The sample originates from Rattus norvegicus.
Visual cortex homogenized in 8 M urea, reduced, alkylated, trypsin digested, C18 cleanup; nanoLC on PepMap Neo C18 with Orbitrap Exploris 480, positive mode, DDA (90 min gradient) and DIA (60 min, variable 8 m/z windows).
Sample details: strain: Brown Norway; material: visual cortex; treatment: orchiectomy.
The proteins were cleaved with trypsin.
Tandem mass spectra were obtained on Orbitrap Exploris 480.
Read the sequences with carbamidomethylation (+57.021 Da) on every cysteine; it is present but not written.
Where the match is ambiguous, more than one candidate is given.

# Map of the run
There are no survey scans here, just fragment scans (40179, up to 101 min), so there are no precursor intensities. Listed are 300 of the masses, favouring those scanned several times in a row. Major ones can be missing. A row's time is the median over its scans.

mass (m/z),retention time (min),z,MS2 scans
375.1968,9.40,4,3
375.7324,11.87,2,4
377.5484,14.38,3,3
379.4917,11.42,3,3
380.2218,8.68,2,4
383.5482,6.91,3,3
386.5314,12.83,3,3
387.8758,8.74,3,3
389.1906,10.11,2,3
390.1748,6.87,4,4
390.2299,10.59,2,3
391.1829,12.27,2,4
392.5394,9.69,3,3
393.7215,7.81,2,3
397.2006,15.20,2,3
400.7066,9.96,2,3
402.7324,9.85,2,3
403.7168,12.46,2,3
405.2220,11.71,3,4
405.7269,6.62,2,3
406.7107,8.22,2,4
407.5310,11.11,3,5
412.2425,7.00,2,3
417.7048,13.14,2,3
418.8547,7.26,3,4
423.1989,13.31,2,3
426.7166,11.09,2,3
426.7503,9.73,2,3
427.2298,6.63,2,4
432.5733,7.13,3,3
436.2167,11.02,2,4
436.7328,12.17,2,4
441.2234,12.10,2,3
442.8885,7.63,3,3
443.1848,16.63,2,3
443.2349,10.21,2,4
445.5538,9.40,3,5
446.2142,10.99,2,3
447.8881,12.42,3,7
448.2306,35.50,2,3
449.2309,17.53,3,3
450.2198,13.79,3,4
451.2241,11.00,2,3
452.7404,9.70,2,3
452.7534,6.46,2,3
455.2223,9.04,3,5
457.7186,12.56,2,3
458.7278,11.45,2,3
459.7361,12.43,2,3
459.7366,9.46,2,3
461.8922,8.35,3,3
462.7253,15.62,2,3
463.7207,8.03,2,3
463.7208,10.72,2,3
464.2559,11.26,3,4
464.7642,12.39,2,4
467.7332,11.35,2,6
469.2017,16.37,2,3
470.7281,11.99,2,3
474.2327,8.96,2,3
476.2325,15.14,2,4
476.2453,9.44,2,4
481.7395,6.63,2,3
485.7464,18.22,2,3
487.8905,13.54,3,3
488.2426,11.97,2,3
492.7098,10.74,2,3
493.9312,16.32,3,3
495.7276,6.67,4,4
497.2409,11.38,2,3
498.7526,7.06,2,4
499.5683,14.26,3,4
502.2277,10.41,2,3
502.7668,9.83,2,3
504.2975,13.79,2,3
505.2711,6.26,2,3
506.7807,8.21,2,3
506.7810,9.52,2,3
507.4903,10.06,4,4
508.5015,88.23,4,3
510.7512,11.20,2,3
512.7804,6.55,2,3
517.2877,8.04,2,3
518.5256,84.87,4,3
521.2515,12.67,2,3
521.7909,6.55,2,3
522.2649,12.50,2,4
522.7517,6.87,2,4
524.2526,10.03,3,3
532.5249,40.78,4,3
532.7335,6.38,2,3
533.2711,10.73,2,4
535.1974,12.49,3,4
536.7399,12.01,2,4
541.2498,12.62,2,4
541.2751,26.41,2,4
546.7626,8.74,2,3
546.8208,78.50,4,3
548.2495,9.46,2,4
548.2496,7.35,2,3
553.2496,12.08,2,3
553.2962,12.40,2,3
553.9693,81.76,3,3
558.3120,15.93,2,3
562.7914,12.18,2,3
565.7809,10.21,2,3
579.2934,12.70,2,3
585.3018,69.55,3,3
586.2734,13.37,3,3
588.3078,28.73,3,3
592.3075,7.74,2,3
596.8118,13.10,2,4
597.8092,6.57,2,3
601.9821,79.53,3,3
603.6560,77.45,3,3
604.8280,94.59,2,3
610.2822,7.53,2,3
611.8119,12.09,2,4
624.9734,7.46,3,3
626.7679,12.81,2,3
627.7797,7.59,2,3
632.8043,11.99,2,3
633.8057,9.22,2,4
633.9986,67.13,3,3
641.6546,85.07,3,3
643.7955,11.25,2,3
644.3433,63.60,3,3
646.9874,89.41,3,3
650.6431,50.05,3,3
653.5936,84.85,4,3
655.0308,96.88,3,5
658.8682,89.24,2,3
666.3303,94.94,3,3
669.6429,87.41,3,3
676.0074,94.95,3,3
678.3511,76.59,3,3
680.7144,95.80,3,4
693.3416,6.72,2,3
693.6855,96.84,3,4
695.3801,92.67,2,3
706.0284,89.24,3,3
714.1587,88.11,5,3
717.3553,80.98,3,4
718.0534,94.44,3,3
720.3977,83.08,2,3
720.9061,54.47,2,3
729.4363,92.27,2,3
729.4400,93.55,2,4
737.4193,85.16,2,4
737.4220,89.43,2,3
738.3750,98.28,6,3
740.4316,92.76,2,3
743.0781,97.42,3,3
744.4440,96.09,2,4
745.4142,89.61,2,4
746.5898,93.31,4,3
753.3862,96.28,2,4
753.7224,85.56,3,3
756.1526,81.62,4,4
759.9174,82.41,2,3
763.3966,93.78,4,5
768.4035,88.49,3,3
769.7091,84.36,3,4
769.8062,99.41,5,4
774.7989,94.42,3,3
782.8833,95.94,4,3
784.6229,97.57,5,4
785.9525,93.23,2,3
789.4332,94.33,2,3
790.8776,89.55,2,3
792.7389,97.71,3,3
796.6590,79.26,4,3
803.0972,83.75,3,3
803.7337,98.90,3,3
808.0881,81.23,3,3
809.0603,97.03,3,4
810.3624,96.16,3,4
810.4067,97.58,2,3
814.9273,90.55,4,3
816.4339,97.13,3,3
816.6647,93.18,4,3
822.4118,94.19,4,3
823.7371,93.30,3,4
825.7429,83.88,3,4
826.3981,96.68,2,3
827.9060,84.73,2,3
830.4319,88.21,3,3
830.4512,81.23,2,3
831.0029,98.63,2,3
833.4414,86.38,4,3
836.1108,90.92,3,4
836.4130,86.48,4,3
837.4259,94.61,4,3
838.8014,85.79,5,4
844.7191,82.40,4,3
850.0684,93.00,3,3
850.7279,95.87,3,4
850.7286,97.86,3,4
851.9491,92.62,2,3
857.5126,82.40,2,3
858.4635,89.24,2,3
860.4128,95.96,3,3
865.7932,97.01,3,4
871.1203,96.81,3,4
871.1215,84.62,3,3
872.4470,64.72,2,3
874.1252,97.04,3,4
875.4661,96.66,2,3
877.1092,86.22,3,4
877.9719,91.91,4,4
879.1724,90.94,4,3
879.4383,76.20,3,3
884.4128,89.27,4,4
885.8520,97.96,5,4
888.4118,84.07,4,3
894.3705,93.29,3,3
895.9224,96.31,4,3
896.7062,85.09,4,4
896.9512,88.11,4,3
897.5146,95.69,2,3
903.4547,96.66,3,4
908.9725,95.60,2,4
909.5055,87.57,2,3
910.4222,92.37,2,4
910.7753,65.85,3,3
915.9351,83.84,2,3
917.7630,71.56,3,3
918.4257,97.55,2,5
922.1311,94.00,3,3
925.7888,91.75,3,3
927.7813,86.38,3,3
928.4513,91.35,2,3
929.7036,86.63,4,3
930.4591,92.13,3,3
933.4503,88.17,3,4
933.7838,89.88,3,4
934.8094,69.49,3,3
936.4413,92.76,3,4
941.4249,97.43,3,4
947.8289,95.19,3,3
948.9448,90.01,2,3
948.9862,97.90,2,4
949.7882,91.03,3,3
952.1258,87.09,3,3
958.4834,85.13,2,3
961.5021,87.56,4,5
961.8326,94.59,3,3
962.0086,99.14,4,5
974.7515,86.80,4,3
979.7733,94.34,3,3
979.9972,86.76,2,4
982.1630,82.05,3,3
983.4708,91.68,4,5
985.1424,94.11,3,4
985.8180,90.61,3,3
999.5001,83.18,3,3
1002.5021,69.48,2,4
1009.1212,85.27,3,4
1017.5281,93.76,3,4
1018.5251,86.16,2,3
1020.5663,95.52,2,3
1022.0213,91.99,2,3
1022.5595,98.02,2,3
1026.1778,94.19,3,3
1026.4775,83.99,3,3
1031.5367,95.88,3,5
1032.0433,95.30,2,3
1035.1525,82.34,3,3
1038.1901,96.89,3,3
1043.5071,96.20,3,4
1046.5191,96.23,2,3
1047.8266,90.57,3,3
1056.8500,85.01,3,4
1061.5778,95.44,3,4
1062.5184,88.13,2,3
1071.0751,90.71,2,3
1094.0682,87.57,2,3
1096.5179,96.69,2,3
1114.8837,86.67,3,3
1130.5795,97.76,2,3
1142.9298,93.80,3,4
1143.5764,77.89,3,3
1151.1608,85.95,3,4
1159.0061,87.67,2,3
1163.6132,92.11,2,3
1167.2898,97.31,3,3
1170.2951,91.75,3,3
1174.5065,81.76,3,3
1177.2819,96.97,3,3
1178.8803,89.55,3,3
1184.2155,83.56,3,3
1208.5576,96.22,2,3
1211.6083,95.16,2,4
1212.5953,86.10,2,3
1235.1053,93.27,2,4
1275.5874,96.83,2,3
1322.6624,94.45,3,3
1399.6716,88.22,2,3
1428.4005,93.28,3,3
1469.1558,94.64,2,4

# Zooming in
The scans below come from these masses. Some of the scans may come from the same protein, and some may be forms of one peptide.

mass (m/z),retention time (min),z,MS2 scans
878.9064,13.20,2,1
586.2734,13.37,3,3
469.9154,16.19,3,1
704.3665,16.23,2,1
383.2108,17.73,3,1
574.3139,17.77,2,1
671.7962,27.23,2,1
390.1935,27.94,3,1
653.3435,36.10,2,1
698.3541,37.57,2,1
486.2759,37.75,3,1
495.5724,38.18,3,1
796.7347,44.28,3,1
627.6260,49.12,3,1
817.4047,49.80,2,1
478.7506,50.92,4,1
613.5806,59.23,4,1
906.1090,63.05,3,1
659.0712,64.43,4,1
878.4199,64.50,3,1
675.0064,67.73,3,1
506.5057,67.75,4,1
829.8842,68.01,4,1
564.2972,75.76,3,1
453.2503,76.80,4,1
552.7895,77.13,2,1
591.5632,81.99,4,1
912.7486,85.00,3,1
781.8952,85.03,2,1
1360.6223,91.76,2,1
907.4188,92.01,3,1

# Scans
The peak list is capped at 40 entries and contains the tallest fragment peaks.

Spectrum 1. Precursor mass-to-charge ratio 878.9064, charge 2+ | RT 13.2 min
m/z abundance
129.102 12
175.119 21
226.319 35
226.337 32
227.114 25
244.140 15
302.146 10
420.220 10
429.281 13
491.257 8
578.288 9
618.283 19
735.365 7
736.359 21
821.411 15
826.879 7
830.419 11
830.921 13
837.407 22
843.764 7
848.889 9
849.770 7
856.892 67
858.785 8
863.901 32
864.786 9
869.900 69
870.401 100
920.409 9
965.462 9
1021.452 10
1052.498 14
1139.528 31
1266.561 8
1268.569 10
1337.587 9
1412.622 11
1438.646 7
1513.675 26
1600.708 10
ID: SRTGSESSQTGTSATSGR (99%)
Source protein: Eukaryotic translation initiation factor 4B (Eif4b, Q5RKG9)
Fragment annotation: {"y1": 175.119, "b2-NH3": 227.114, "b2": 244.140, "y3-NH3": 302.146, "y4": 420.220, "y5": 491.257, "y6": 578.288, "b6": 618.283, "y8": 736.359, "y17-NH3²⁺": 826.879, "y9": 837.407, "precursor-H2O²⁺": 869.900, "precursor-NH3²⁺": 870.401, "b9": 920.409, "y10": 965.462, "b10": 1021.452, "y11": 1052.498, "y12": 1139.528, "b13": 1266.561, "y13": 1268.569, "b14": 1337.587, "y15": 1412.622, "b15": 1438.646, "y16": 1513.675}

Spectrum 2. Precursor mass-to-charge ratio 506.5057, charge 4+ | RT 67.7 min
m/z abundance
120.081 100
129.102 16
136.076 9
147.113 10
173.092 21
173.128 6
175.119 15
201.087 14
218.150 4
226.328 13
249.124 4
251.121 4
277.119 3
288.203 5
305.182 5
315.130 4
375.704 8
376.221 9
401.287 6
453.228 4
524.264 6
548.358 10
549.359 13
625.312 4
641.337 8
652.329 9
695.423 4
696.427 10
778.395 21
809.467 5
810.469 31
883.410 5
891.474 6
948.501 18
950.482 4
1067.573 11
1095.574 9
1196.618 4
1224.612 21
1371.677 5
ID: GRQLADHLGFEFFEASAK (99%)
Source protein: Ras-related protein Rab-3A (Rab3a, P63012)
Fragment annotation: {"immonium F": 120.081, "y1-H2O": 129.102, "y1": 147.113, "y2": 218.150, "int FE-CO": 249.124, "int FE": 277.119, "y3": 305.182, "y4": 376.221, "y16⁴⁺": 453.228, "b6": 641.337, "y6": 652.329, "b7": 778.395, "b8": 891.474, "b9": 948.501, "a10": 1067.573, "b10": 1095.574, "a11": 1196.618, "b11": 1224.612, "b12": 1371.677}
Another precursor seems to contribute: AENFFILR (2+, m/z 505.28): y1 175.119, b2 201.087, y2 288.203, b3 315.130, y3 401.287, y4 548.358, y5 695.423, y6 809.467

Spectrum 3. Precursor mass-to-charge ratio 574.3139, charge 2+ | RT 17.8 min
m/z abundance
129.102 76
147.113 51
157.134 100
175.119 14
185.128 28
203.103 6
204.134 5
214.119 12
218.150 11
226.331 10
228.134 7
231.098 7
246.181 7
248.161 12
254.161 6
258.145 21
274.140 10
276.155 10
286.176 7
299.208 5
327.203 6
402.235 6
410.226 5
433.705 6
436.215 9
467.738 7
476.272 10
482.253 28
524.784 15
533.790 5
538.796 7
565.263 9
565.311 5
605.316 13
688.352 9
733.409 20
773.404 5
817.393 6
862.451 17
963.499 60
ID: AITEKETVEK (99%)
Source protein: Secretogranin-3 (Scg3, P47868)
Fragment annotation: {"y1-H2O": 129.102, "y1": 147.113, "a2": 157.134, "b2": 185.128, "int TE-CO": 203.103, "int TE": 231.098, "y2-H2O": 258.145, "y2": 276.155, "b3": 286.176, "y4": 476.272, "y8²⁺": 482.253, "y9²⁺": 538.796, "precursor-H2O²⁺": 565.311, "y5": 605.316, "y6": 733.409, "b7": 773.404, "y7": 862.451, "y8": 963.499}

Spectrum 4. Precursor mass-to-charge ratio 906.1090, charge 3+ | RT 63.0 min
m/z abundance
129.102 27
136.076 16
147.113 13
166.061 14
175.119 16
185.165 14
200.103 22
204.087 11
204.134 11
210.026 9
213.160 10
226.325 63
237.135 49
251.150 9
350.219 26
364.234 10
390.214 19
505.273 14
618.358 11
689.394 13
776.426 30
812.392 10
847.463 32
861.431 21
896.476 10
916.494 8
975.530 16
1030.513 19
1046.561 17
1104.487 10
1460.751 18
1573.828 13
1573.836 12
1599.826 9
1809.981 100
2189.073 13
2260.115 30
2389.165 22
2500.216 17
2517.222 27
ID: AQQEAEAAQRLSEEEAQASAISVGSR (99%)
Source protein: Tubulin-folding cofactor B (Tbcb, Q1RP74)
Fragment annotation: {"y1": 175.119, "b2": 200.103, "y5": 505.273, "y6": 618.358, "y7": 689.394, "y8": 776.426, "y9": 847.463, "y10": 975.530, "y20²⁺": 1030.513, "y11": 1046.561, "y21": 2189.073, "y22": 2260.115, "y23": 2389.165, "y24": 2517.222}

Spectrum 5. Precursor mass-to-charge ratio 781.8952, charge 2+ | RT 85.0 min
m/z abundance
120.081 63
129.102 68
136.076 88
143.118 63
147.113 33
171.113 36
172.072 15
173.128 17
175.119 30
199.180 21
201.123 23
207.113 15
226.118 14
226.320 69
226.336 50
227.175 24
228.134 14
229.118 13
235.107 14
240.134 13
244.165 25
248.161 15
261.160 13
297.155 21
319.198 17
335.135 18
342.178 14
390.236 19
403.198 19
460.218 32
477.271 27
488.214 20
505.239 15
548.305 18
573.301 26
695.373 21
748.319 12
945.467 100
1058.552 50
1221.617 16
ID: GLGNYLYSFASAATK (99%)
Source protein: Synapse-associated protein 1 (Syap1, A6K2N4)
Fragment annotation: {"immonium F": 120.081, "y1-H2O": 129.102, "immonium Y": 136.076, "a2": 143.118, "y1": 147.113, "b2": 171.113, "int GN": 172.072, "int SF-CO": 207.113, "b3": 228.134, "int SF": 235.107, "y2": 248.161, "y3": 319.198, "int GNY": 335.135, "b4": 342.178, "y4": 390.236, "y5": 477.271, "b5-NH3": 488.214, "b5": 505.239, "y6": 548.305, "y7": 695.373, "y9": 945.467, "y10": 1058.552, "y11": 1221.617}

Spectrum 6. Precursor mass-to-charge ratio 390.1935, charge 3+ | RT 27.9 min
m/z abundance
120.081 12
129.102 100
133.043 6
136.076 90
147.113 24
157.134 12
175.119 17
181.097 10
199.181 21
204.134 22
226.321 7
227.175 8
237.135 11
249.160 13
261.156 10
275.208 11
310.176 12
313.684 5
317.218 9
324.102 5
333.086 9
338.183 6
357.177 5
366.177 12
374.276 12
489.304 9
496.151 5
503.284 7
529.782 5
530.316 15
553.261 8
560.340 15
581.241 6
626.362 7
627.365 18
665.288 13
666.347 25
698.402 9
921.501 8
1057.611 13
ID: YCDGIADVKK (99%)
Source protein: Protein SGT1 homolog (Sugt1, B0BN85)
Fragment annotation: {"y1-H2O": 129.102, "immonium C(cam)": 133.043, "immonium Y": 136.076, "y1": 147.113, "y2": 275.208, "b2": 324.102, "int CDG": 333.086, "int DGIA": 357.177, "y3": 374.276, "y4": 489.304, "b4": 496.151, "y5": 560.340}

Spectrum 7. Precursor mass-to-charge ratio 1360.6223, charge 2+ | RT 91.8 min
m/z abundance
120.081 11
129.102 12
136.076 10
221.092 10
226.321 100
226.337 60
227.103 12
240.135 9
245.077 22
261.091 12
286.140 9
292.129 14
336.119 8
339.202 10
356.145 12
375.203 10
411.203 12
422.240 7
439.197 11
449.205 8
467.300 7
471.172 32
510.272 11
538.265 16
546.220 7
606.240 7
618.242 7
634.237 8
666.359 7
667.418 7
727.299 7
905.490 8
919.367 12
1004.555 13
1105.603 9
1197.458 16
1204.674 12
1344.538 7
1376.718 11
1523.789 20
ID: YGAFVKPAAVTVGDFPEEDYGLDEM (99%)
Source protein: Tubulin-folding cofactor B (Tbcb, Q1RP74)
Fragment annotation: {"immonium F": 120.081, "immonium Y": 136.076, "b2": 221.092, "int PAA": 240.135, "y2-H2O": 261.091, "int GLD": 286.140, "b3": 292.129, "int DYG": 336.119, "int PAAV": 339.202, "int PEE": 356.145, "int GAFV": 375.203, "a4": 411.203, "b4": 439.197, "int DYGL": 449.205, "int PEED": 471.172, "a5": 510.272, "b5": 538.265, "y5-H2O": 546.220, "int PEEDY": 634.237, "b6": 666.359, "y6": 727.299, "b9": 905.490, "b10": 1004.555, "b11": 1105.603, "y10": 1197.458, "b12": 1204.674, "y11": 1344.538, "b14": 1376.718, "b15": 1523.789}

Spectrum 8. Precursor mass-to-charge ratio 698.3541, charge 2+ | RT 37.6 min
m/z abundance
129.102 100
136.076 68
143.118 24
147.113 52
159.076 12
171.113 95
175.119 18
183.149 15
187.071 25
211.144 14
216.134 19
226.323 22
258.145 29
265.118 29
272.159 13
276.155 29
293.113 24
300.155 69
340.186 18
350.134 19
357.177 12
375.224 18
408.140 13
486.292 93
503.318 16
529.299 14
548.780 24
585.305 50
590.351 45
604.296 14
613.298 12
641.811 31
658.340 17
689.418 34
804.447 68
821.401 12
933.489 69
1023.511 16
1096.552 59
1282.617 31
ID: LGEYEDVSKVEK (99%)
Source protein: Tubulin-folding cofactor B (Tbcb, Q1RP74)
Fragment annotation: {"y1-H2O": 129.102, "immonium Y": 136.076, "a2": 143.118, "y1": 147.113, "int GE-CO": 159.076, "b2": 171.113, "int GE": 187.071, "int SK": 216.134, "y2-H2O": 258.145, "int EY-CO": 265.118, "a3": 272.159, "y2": 276.155, "int EY": 293.113, "b3": 300.155, "int GEY": 350.134, "y3": 375.224, "int YED": 408.140, "y4-NH3": 486.292, "y4": 503.318, "y9²⁺": 548.780, "y5": 590.351, "y10-H2O²⁺": 604.296, "y10²⁺": 613.298, "y11²⁺": 641.811, "y6": 689.418, "y7": 804.447, "y8": 933.489, "y9": 1096.552, "y11": 1282.617}

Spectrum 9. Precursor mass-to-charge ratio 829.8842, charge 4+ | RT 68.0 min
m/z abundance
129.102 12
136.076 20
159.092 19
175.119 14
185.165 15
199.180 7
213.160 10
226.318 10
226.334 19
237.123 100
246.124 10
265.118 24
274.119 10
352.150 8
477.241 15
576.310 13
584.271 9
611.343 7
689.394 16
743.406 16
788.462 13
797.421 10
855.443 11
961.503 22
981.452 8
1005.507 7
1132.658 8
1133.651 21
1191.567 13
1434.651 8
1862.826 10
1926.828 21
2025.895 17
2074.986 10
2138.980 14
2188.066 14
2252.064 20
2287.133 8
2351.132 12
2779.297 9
ID: TYSWDNAQVLLVGNKCDM[+15.9949]EDERVVSSER (90%)
Source protein: Ras-related protein Rab-3A (Rab3a, P63012)
Fragment annotation: {"immonium Y": 136.076, "immonium W": 159.092, "y1": 175.119, "a2": 237.123, "int SW-CO": 246.124, "b2": 265.118, "int SW": 274.119, "b3": 352.150, "y8": 961.503, "y16-CH4SO": 1862.826, "y16": 1926.828, "y17": 2025.895, "y18-CH4SO": 2074.986, "y18": 2138.980, "y19-CH4SO": 2188.066, "y19": 2252.064, "y20-CH4SO": 2287.133, "y20": 2351.132, "y24": 2779.297}
Another precursor seems to contribute: VLEDSDLKKSDIDEIVLVGGSTR (3+, m/z 830.11): b2 213.160, y5 477.241, y6 576.310, y7 689.394, y8 788.462

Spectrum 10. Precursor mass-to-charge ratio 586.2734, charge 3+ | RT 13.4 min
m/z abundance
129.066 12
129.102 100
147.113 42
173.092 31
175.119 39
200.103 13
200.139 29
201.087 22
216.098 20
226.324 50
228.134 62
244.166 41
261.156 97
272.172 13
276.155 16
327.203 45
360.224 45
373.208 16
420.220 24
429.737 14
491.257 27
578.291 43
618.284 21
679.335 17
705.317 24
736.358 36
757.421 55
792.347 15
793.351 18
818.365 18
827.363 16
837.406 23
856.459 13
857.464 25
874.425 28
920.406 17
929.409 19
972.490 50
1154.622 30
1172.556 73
The same neutral mass as scan 1, at another charge and at about the same time. Shared peaks include that scan's b6, b9, y1, y4, y5, y6, y8 and y9.
ID: SRTGSESSQTGTSATSGR (99%)
Source protein: Eukaryotic translation initiation factor 4B (Eif4b, Q5RKG9)
Fragment annotation: {"y1": 175.119, "y4": 420.220, "y5": 491.257, "y6": 578.291, "b6": 618.284, "y7": 679.335, "b7": 705.317, "y8": 736.358, "b8": 792.347, "y9": 837.406, "b9": 920.406}

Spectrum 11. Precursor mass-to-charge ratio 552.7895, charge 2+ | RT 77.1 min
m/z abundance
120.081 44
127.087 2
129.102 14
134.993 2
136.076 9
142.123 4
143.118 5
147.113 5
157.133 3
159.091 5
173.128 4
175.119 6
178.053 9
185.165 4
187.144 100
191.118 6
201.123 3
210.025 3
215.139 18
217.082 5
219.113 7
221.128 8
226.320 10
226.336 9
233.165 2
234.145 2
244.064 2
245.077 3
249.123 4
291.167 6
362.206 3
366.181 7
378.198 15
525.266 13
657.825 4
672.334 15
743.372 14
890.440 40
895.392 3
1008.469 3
ID: TIFAFFSGSK (99%)
Source protein: Thioredoxin domain-containing protein 17 (Txndc17, B0K010)
Fragment annotation: {"immonium F": 120.081, "y1-H2O": 129.102, "y1": 147.113, "a2": 187.144, "int FA-CO": 191.118, "b2": 215.139, "int FA": 219.113, "y2": 234.145, "y3": 291.167, "b3": 362.206, "int FAF": 366.181, "y4": 378.198, "y5": 525.266, "y6": 672.334, "y7": 743.372, "y8": 890.440}

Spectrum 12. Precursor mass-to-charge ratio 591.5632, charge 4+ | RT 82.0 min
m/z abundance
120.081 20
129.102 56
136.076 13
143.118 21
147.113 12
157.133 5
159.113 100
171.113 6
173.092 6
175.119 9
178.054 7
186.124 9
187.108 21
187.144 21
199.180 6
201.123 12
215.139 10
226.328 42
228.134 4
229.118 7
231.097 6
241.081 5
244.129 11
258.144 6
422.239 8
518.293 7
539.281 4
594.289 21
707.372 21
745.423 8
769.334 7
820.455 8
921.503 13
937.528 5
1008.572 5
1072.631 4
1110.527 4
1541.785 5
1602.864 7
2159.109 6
ID: SVEEGKIDDILDKTIIGDFQK (90%)
Source protein: Synapse-associated protein 1 (Syap1, A6K2N4)
Fragment annotation: {"immonium F": 120.081, "y1-H2O": 129.102, "int IG-CO": 143.118, "y1": 147.113, "a2": 159.113, "int IG": 171.113, "int GK": 186.124, "b2": 187.108, "int TI-CO": 187.144, "int VE-CO": 201.123, "int TI": 215.139, "int VE": 229.118, "int DK": 244.129, "y2-NH3": 258.144, "y3": 422.239, "y5": 594.289, "y6": 707.372, "y7": 820.455, "y8": 921.503, "y19-H2O": 2159.109}

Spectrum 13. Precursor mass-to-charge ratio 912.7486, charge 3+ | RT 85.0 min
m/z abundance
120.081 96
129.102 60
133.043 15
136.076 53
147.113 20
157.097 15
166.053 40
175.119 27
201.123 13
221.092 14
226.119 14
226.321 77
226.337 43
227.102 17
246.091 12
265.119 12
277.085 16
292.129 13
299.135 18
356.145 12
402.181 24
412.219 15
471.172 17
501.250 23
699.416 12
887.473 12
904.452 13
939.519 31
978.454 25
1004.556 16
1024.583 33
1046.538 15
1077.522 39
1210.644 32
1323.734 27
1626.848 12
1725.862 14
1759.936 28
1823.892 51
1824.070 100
Relative to scan 7, the neutral mass is about 15.99 Da heavier. Shared peaks include scan 7's b2, b3 and b10.
ID: YGAFVKPAAVTVGDFPEEDYGLDEM[+15.9949] (60%); alternatively other (40%)
Source protein: Tubulin-folding cofactor B (Tbcb, Q1RP74), if the peptide is right
Fragment annotation: {"immonium F": 120.081, "immonium Y": 136.076, "y1": 166.053, "b2": 221.092, "y2-H2O": 277.085, "b3": 292.129, "int PEE": 356.145, "int PEED": 471.172, "b9-H2O": 887.473, "b10": 1004.556}

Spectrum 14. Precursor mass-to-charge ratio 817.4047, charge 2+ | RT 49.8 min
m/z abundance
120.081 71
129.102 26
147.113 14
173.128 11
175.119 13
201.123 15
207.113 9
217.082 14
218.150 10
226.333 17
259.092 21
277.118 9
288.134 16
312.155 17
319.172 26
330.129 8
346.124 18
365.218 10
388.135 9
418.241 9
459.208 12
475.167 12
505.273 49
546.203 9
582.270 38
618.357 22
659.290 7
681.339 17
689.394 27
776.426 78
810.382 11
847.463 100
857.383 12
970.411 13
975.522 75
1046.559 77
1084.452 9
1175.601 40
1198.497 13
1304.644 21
Against scan 4, the neutral mass is about 1082.51 Da lighter. The peaks in common include scan 4's y1, y5, y6, y7, y8, y9, y10 and y11.
ID: LSEEEAQASAISVGSR (99%)
Source protein: Tubulin-folding cofactor B (Tbcb, Q1RP74)
Fragment annotation: {"a2": 173.128, "y1": 175.119, "b2": 201.123, "int SE": 217.082, "int EE": 259.092, "b3-H2O": 312.155, "y3": 319.172, "int EEA": 330.129, "int SEE": 346.124, "int EEE": 388.135, "y4": 418.241, "b4": 459.208, "int SEEE": 475.167, "y5": 505.273, "y6": 618.357, "b6": 659.290, "y7": 689.394, "y8": 776.426, "y9": 847.463, "y10": 975.522, "y11": 1046.559, "y12": 1175.601, "y13": 1304.644}
Another precursor seems to contribute: ASFENNCEVGCFAK (2+, m/z 816.84): y1 147.113, y2 218.150, y3 365.218, y5 582.270, y6 681.339, y7 810.382, y8 970.411, y9 1084.452, y10 1198.497

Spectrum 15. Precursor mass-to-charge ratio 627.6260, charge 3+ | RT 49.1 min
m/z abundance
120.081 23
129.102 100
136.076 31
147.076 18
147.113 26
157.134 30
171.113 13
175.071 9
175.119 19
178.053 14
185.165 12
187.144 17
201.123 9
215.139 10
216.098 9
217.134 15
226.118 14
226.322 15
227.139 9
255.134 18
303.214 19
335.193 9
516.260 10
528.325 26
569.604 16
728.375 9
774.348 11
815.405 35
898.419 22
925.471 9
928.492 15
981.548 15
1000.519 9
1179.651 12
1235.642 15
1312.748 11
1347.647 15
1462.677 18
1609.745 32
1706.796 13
ID: SSPFDNRLNVDDADSTK (90%)
Source protein: Secretogranin-3 (Scg3, P47868)
Fragment annotation: {"immonium F": 120.081, "y1-H2O": 129.102, "a2": 147.076, "y1": 147.113, "b2": 175.071, "y3": 335.193, "y15³⁺": 569.604, "y12": 1347.647, "y13": 1462.677, "y14": 1609.745, "y15": 1706.796}

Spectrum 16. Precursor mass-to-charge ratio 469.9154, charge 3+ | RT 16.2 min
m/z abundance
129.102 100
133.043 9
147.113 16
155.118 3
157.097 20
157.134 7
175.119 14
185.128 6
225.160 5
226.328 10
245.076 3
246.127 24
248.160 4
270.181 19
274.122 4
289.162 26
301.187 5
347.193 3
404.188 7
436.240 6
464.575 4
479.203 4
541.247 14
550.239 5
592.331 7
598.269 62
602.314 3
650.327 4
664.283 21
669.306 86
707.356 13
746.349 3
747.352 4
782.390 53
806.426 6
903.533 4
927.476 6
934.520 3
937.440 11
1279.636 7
ID: KDETKVDGVSTTK (90%)
Source protein: Eukaryotic translation initiation factor 4B (Eif4b, Q5RKG9)
Fragment annotation: {"y1-H2O": 129.102, "y1": 147.113, "y2": 248.160, "y4": 436.240, "y6": 592.331, "b5": 602.314, "y7": 707.356, "y8": 806.426, "y9": 934.520, "y12": 1279.636}

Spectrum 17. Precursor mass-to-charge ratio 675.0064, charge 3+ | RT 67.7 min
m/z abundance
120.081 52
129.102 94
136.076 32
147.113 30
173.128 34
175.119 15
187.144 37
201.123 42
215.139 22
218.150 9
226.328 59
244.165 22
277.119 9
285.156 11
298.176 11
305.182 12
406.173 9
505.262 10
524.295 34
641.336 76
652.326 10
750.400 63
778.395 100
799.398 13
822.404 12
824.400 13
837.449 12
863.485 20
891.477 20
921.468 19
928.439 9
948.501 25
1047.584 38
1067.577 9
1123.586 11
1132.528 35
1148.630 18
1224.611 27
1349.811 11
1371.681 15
The same neutral mass as scan 2, at another charge and at about the same time. Recurring here: scan 2's b8, b9, b11, b12, y1, y2, y3 and y6.
ID: GRQLADHLGFEFFEASAK (99%)
Source protein: Ras-related protein Rab-3A (Rab3a, P63012)
Fragment annotation: {"immonium F": 120.081, "y1-H2O": 129.102, "y1": 147.113, "y2-NH3": 201.123, "y2": 218.150, "int FE": 277.119, "y3": 305.182, "y5": 505.262, "b6": 641.336, "y6": 652.326, "a7": 750.400, "b7": 778.395, "y7": 799.398, "b14²⁺": 824.400, "a8": 863.485, "b8": 891.477, "y8": 928.439, "b9": 948.501, "y10": 1132.528, "b11": 1224.611, "b12": 1371.681}

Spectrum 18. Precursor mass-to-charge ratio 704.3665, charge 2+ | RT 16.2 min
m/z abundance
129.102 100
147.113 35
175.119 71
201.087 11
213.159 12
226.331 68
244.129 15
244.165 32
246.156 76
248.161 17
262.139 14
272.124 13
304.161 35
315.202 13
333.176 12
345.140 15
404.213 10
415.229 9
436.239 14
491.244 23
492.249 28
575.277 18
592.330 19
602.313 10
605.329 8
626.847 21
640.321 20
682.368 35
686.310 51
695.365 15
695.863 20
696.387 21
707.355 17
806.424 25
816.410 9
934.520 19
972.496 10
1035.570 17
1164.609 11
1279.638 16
Same neutral mass as scan 16, in a different charge state and at about the same time. The peaks in common include that scan's y1, y2, y4, y6, y7, y8, y9 and y12.
ID: KDETKVDGVSTTK (99%)
Source protein: Eukaryotic translation initiation factor 4B (Eif4b, Q5RKG9)
Fragment annotation: {"y1-H2O": 129.102, "y1": 147.113, "b2": 244.129, "y2": 248.161, "int VDG": 272.124, "y4": 436.239, "y6": 592.330, "b5": 602.313, "y12²⁺": 640.321, "precursor-H2O²⁺": 695.365, "precursor-NH3²⁺": 695.863, "y7": 707.355, "y8": 806.424, "b7": 816.410, "y9": 934.520, "b9": 972.496, "y10": 1035.570, "y11": 1164.609, "y12": 1279.638}

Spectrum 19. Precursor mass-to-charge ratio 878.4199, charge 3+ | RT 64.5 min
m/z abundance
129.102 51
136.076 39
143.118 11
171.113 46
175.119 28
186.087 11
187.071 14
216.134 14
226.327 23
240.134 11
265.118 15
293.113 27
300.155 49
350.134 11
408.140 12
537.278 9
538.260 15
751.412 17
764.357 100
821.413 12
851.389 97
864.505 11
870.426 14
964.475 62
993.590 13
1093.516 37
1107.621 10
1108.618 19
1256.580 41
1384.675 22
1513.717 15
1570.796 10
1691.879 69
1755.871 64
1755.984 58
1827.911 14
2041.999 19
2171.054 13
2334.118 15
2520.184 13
Against scan 8, this peptide measures about 1237.54 Da heavier. Shared peaks include that scan's b2 and b3. Shifted by that mass: that scan's y1 to 1384.675 (y11 here), y2 to 1513.717 (y12 here), y5 to 1827.911 (y15 here), y7 to 2041.999 (y17 here), y8 to 2171.054 (y18 here).
ID: LGEYEDVSKVEKYEISPEAYER (90%)
Source protein: Tubulin-folding cofactor B (Tbcb, Q1RP74)
Fragment annotation: {"immonium Y": 136.076, "a2": 143.118, "b2": 171.113, "y1": 175.119, "int GE": 187.071, "int SK": 216.134, "int EY-CO": 265.118, "int EY": 293.113, "b3": 300.155, "int GEY": 350.134, "int YED": 408.140, "y4": 538.260, "y6": 764.357, "y7": 851.389, "y8": 964.475, "y9": 1093.516, "y10": 1256.580, "y11": 1384.675, "y12": 1513.717, "y15": 1827.911, "y17": 2041.999, "y18": 2171.054, "y19": 2334.118, "y21": 2520.184}

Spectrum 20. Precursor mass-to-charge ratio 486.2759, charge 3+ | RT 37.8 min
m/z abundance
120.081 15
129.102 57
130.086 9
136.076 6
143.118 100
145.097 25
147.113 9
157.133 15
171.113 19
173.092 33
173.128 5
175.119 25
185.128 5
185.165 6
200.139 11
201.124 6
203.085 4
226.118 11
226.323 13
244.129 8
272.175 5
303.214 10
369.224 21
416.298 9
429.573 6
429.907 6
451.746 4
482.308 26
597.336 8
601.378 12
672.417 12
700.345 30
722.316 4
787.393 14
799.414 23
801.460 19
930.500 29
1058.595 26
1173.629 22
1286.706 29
ID: GILDKEEANAIKR (99%)
Source protein: Secretogranin-3 (Scg3, P47868)
Fragment annotation: {"a2": 143.118, "int AI-CO": 157.133, "b2": 171.113, "y1": 175.119, "int AI": 185.128, "y3-NH3²⁺": 200.139, "int DK": 244.129, "y2": 303.214, "y3": 416.298, "y11³⁺": 429.573, "y11³⁺ iso1": 429.907, "y5": 601.378, "y6": 672.417, "y7": 801.460, "y8": 930.500, "y9": 1058.595, "y10": 1173.629, "y11": 1286.706}

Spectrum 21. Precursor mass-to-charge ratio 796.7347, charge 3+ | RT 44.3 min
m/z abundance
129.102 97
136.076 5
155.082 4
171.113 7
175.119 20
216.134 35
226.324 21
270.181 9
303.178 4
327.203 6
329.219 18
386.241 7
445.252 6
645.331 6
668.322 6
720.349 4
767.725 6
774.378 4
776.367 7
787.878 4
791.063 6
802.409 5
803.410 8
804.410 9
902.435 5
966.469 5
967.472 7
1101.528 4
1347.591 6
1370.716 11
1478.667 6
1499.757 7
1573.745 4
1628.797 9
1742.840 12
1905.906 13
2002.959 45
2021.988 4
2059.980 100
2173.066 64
ID: SKLGPYNEELRAQQEAEAAQR (99%)
Source protein: Tubulin-folding cofactor B (Tbcb, Q1RP74)
Fragment annotation: {"immonium Y": 136.076, "int GP": 155.082, "int LG": 171.113, "y1": 175.119, "b2": 216.134, "y2": 303.178, "b3": 329.219, "b4": 386.241, "y4": 445.252, "y6": 645.331, "y20³⁺": 767.725, "y7": 774.378, "precursor-NH3³⁺": 791.063, "y8": 902.435, "y10": 1101.528, "y12": 1370.716, "y13": 1499.757, "y14": 1628.797, "y15": 1742.840, "y16": 1905.906, "y17": 2002.959, "y18": 2059.980, "y19": 2173.066}

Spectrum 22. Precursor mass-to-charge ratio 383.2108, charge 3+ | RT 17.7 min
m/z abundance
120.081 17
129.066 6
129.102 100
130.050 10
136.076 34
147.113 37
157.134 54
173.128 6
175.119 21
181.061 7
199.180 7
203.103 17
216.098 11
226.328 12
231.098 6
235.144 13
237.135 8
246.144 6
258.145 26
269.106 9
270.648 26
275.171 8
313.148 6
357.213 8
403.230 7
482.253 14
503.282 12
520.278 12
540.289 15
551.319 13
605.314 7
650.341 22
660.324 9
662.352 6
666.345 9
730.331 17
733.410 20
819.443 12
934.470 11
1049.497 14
The same neutral mass as scan 3, in a different charge state and at about the same time. Recurring here: that scan's y1, y5, y6 and y8²⁺.
ID: AITEKETVEK (90%)
Source protein: Secretogranin-3 (Scg3, P47868)
Fragment annotation: {"y1-H2O": 129.102, "y1": 147.113, "a2": 157.134, "y2-H2O": 258.145, "y3-H2O": 357.213, "y8²⁺": 482.253, "y5": 605.314, "y6": 733.410}

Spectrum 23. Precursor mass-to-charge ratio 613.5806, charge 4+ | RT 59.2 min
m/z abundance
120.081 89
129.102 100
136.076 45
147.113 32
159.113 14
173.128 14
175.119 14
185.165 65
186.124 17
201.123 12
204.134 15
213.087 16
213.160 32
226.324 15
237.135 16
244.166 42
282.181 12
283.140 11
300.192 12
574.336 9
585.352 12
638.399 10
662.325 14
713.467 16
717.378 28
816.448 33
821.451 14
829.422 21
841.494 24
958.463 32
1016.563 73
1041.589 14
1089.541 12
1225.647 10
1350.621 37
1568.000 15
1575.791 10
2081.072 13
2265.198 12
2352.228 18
ID: VSYARPSSASIRDANLYVSGLPK (60%); alternatively other (40%)
Source protein: ELAV-like protein 4 (Elavl4, O09032) (or a close relative), if the peptide is right
Fragment annotation: {"y1-H2O": 129.102, "immonium Y": 136.076, "y1": 147.113, "a2": 159.113, "y2": 244.166, "b15": 1575.791, "y21": 2265.198, "y22": 2352.228}
Another precursor seems to contribute: LRFPAEDEFPDLSSHNNHMAK (4+, m/z 614.54): b5 585.352, b7 829.422, b8 958.463, y12 1350.621

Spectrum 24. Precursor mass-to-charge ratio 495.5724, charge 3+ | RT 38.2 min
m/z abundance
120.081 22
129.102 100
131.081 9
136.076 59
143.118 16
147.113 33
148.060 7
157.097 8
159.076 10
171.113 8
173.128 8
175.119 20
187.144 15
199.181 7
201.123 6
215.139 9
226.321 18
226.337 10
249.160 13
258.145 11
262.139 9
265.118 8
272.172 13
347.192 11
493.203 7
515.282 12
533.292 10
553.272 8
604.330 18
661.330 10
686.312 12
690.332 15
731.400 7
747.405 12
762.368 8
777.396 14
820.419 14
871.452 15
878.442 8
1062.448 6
ID: IYEENDRGVFDK (90%)
Source protein: Secretogranin-3 (Scg3, P47868)
Fragment annotation: {"immonium F": 120.081, "y1-H2O": 129.102, "immonium Y": 136.076, "y1": 147.113, "a2": 249.160, "y2": 262.139, "y11²⁺": 686.312}

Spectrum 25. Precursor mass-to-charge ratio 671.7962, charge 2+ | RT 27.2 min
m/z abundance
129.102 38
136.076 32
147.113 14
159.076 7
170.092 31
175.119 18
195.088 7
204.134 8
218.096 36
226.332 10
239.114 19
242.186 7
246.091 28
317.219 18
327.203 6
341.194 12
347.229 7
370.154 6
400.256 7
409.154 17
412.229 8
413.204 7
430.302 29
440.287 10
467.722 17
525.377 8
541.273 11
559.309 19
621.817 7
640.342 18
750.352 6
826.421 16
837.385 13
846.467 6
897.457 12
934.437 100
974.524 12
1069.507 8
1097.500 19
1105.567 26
ID: NMYPSSSHYTR (99%)
Source protein: Protein SGT1 homolog (Sugt1, B0BN85)
Fragment annotation: {"immonium Y": 136.076, "y1": 175.119, "a2": 218.096, "b2": 246.091, "b3": 409.154, "y8²⁺": 467.722, "y6": 750.352, "y7": 837.385, "y8": 934.437, "y9": 1097.500}
Another precursor seems to contribute: ASNGDAWVEAHGK (2+, m/z 671.31): y1 147.113, b2 159.076, y2 204.134, y3 341.194, y4 412.229, y5 541.273, y6 640.342, y7 826.421, y8 897.457, y10 1069.507

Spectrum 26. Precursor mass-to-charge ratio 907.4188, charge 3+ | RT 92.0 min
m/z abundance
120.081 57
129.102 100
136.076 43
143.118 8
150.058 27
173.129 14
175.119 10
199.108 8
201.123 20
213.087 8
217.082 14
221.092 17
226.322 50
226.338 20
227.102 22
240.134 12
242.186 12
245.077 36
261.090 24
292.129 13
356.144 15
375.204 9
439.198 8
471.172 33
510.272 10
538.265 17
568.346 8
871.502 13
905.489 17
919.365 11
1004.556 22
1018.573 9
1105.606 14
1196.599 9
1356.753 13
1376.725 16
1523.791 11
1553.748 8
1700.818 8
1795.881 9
The same neutral mass as scan 7, at another charge and at about the same time. Recurring here: scan 7's b3, b4, b5, b9, b10, b11, b14 and b15.
ID: YGAFVKPAAVTVGDFPEEDYGLDEM (90%)
Source protein: Tubulin-folding cofactor B (Tbcb, Q1RP74)
Fragment annotation: {"immonium F": 120.081, "immonium Y": 136.076, "y1": 150.058, "b2": 221.092, "int PAA": 240.134, "y2-H2O": 261.090, "b3": 292.129, "int PEE": 356.144, "int GAFV": 375.204, "b4": 439.198, "int PEED": 471.172, "a5": 510.272, "b5": 538.265, "b9": 905.489, "b10": 1004.556, "b11": 1105.606, "b14": 1376.725, "b15": 1523.791}

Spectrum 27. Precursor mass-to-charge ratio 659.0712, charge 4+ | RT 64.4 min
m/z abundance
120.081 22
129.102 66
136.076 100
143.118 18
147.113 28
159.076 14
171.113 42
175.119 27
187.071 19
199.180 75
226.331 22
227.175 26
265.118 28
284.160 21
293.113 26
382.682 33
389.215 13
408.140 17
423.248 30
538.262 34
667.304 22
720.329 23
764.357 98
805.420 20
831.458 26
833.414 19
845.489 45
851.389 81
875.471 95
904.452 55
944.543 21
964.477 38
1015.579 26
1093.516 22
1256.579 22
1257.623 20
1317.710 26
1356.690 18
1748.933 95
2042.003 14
Same neutral mass as scan 19, at another charge and at about the same time. Recurring here: that scan's y1, y4, y6, y7, y8, y9, y10 and y17.
ID: LGEYEDVSKVEKYEISPEAYER (90%)
Source protein: Tubulin-folding cofactor B (Tbcb, Q1RP74)
Fragment annotation: {"immonium Y": 136.076, "a2": 143.118, "b2": 171.113, "y1": 175.119, "y6²⁺": 382.682, "int YED": 408.140, "y4": 538.262, "y5": 667.304, "y6": 764.357, "y7": 851.389, "y8": 964.477, "y9": 1093.516, "y10": 1256.579, "y17": 2042.003}

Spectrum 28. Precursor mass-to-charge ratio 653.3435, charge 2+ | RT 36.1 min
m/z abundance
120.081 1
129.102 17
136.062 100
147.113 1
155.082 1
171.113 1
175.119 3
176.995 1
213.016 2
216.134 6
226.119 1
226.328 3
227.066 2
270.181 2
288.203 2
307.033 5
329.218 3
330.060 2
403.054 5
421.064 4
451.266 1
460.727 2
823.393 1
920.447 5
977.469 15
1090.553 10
Relative to scan 21, this peptide measures about 1082.51 Da lighter. Recurring here: that scan's b2, b3 and y1. Shifted by that mass: that scan's y12 to 288.203 (y2 here), y16 to 823.393 (y6 here), y17 to 920.447 (y7 here), y18 to 977.469 (y8 here), y19 to 1090.553 (y9 here).
ID: SKLGPYNEELR (99%)
Source protein: Tubulin-folding cofactor B (Tbcb, Q1RP74)
Fragment annotation: {"y1": 175.119, "b2": 216.134, "y2": 288.203, "b3": 329.218, "y7²⁺": 460.727, "y6": 823.393, "y7": 920.447, "y8": 977.469, "y9": 1090.553}

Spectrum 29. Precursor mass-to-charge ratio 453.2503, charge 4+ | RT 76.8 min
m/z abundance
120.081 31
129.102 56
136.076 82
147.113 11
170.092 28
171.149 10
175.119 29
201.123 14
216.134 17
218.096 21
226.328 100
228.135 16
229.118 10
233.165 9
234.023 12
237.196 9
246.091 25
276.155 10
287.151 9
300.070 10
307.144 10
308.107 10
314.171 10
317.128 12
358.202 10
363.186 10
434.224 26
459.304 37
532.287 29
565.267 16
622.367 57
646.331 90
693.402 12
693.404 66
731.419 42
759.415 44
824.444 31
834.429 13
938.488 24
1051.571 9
ID: FRLDNLLNMAYGVKR (99%)
Source protein: ELAV-like protein 4 (Elavl4, O09032) (or a close relative)
Fragment annotation: {"immonium F": 120.081, "immonium Y": 136.076, "y1": 175.119, "int LD-CO": 201.123, "int NM-CO": 218.096, "int NL": 228.135, "int LD": 229.118, "int NM": 246.091, "b2-NH3": 287.151, "int NMA": 317.128, "y4": 459.304, "b4": 532.287, "y5": 622.367, "b5": 646.331, "y6": 693.404, "a6": 731.419, "b6": 759.415, "y7": 824.444, "y8": 938.488, "y9": 1051.571}

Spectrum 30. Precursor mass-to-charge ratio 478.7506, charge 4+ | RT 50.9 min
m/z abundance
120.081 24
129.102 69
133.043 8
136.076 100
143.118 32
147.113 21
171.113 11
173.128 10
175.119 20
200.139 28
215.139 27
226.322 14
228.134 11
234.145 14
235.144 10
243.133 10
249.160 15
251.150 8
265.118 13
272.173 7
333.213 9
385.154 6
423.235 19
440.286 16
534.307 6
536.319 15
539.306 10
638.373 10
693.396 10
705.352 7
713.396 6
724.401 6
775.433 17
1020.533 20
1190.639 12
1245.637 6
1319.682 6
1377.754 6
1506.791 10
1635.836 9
ID: IYEENDRGVFDKIVSK (90%)
Source protein: Secretogranin-3 (Scg3, P47868)
Fragment annotation: {"immonium F": 120.081, "y1-H2O": 129.102, "immonium Y": 136.076, "y1": 147.113, "y4-NH3²⁺": 215.139, "y2": 234.145, "a2": 249.160, "y3": 333.213, "y12": 1377.754, "y13": 1506.791, "y14": 1635.836}

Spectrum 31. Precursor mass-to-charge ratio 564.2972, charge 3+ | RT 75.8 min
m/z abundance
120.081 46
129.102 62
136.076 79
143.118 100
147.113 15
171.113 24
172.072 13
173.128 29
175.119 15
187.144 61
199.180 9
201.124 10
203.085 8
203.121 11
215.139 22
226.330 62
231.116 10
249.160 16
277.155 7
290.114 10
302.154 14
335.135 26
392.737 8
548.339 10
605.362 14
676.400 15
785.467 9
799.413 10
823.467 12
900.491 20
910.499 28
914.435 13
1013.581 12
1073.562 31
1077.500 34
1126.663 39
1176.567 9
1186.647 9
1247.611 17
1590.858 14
Compared with scan 5, the neutral mass is about 128.09 Da heavier. The peaks in common include scan 5's b2 and y1. Moved by the same mass: that scan's y5 to 605.362 (y6 here), y6 to 676.400 (y7 here), y7 to 823.467 (y8 here), y9 to 1073.562 (y10 here), y10 to 1186.647 (y11 here).
ID: GLGNYLYSFASAATKK (99%)
Source protein: Synapse-associated protein 1 (Syap1, A6K2N4)
Fragment annotation: {"immonium F": 120.081, "y1-H2O": 129.102, "immonium Y": 136.076, "a2": 143.118, "y1": 147.113, "b2": 171.113, "int GNY": 335.135, "y6": 605.362, "y7": 676.400, "y8": 823.467, "y9": 910.499, "y10": 1073.562, "y11": 1186.647}
Another precursor seems to contribute: TLVMAVYDFDRFSK (3+, m/z 564.62): b2 215.139, y6 799.413, y7 914.435, y8 1077.500, y9 1176.567, y10 1247.611

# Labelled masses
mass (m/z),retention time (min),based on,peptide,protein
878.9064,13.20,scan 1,SRTGSESSQTGTSATSGR,Eif4b
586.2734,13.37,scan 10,SRTGSESSQTGTSATSGR,Eif4b
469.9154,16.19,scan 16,KDETKVDGVSTTK,Eif4b
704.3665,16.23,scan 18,KDETKVDGVSTTK,Eif4b
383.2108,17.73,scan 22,AITEKETVEK,Scg3
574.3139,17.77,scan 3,AITEKETVEK,Scg3
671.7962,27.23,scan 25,NMYPSSSHYTR,Sugt1
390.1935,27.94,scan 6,YCDGIADVKK,Sugt1
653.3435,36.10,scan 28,SKLGPYNEELR,Tbcb
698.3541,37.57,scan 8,LGEYEDVSKVEK,Tbcb
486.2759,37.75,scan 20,GILDKEEANAIKR,Scg3
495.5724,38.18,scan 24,IYEENDRGVFDK,Scg3
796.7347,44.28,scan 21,SKLGPYNEELRAQQEAEAAQR,Tbcb
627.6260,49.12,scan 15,SSPFDNRLNVDDADSTK,Scg3
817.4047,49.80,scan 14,LSEEEAQASAISVGSR,Tbcb
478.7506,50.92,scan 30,IYEENDRGVFDKIVSK,Scg3
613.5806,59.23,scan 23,VSYARPSSASIRDANLYVSGLPK (uncertain),"Elavl4 (or a close relative), if the peptide is right"
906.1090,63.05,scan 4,AQQEAEAAQRLSEEEAQASAISVGSR,Tbcb
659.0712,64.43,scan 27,LGEYEDVSKVEKYEISPEAYER,Tbcb
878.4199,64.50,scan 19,LGEYEDVSKVEKYEISPEAYER,Tbcb
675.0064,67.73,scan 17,GRQLADHLGFEFFEASAK,Rab3a
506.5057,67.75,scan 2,GRQLADHLGFEFFEASAK,Rab3a
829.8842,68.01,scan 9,TYSWDNAQVLLVGNKCDM[+15.9949]EDERVVSSER,Rab3a
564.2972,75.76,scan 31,GLGNYLYSFASAATKK,Syap1
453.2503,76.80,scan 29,FRLDNLLNMAYGVKR,Elavl4 (or a close relative)
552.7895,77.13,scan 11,TIFAFFSGSK,Txndc17
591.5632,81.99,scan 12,SVEEGKIDDILDKTIIGDFQK,Syap1
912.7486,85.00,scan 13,YGAFVKPAAVTVGDFPEEDYGLDEM[+15.9949] (uncertain),"Tbcb, if the peptide is right"
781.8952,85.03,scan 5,GLGNYLYSFASAATK,Syap1
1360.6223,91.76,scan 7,YGAFVKPAAVTVGDFPEEDYGLDEM,Tbcb
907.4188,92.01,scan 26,YGAFVKPAAVTVGDFPEEDYGLDEM,Tbcb

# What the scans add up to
- Scans 1, 10, 16 and 18: 2 peptides of Eukaryotic translation initiation factor 4B (Eif4b, Q5RKG9). These scans cover residues 418-435 and 525-537 of its 611 residues.
- Scans 2, 9 and 17: 2 peptides of Ras-related protein Rab-3A (Rab3a, P63012). These scans cover residues 122-167 of its 220 residues.
- Scans 3, 15, 20, 22, 24 and 30: 5 peptides of Secretogranin-3 (Scg3, P47868). These scans cover residues 83-92, 99-115, 162-177 and 454-466 of its 471 residues.
- Scans 4, 7, 8, 14, 19, 21, 26, 27 and 28: 7 peptides of Tubulin-folding cofactor B (Tbcb, Q1RP74). These scans cover residues 95-116, 128-164 and 220-244 of its 244 residues. Scan 13 may belong here too.
- Scans 5, 12 and 31: 3 peptides of Synapse-associated protein 1 (Syap1, A6K2N4). These scans cover residues 65-80 and 95-115 of its 360 residues.
- Scans 6 and 25: 2 peptides of Protein SGT1 homolog (Sugt1, B0BN85). These scans cover residues 61-70 and 246-256 of its 336 residues.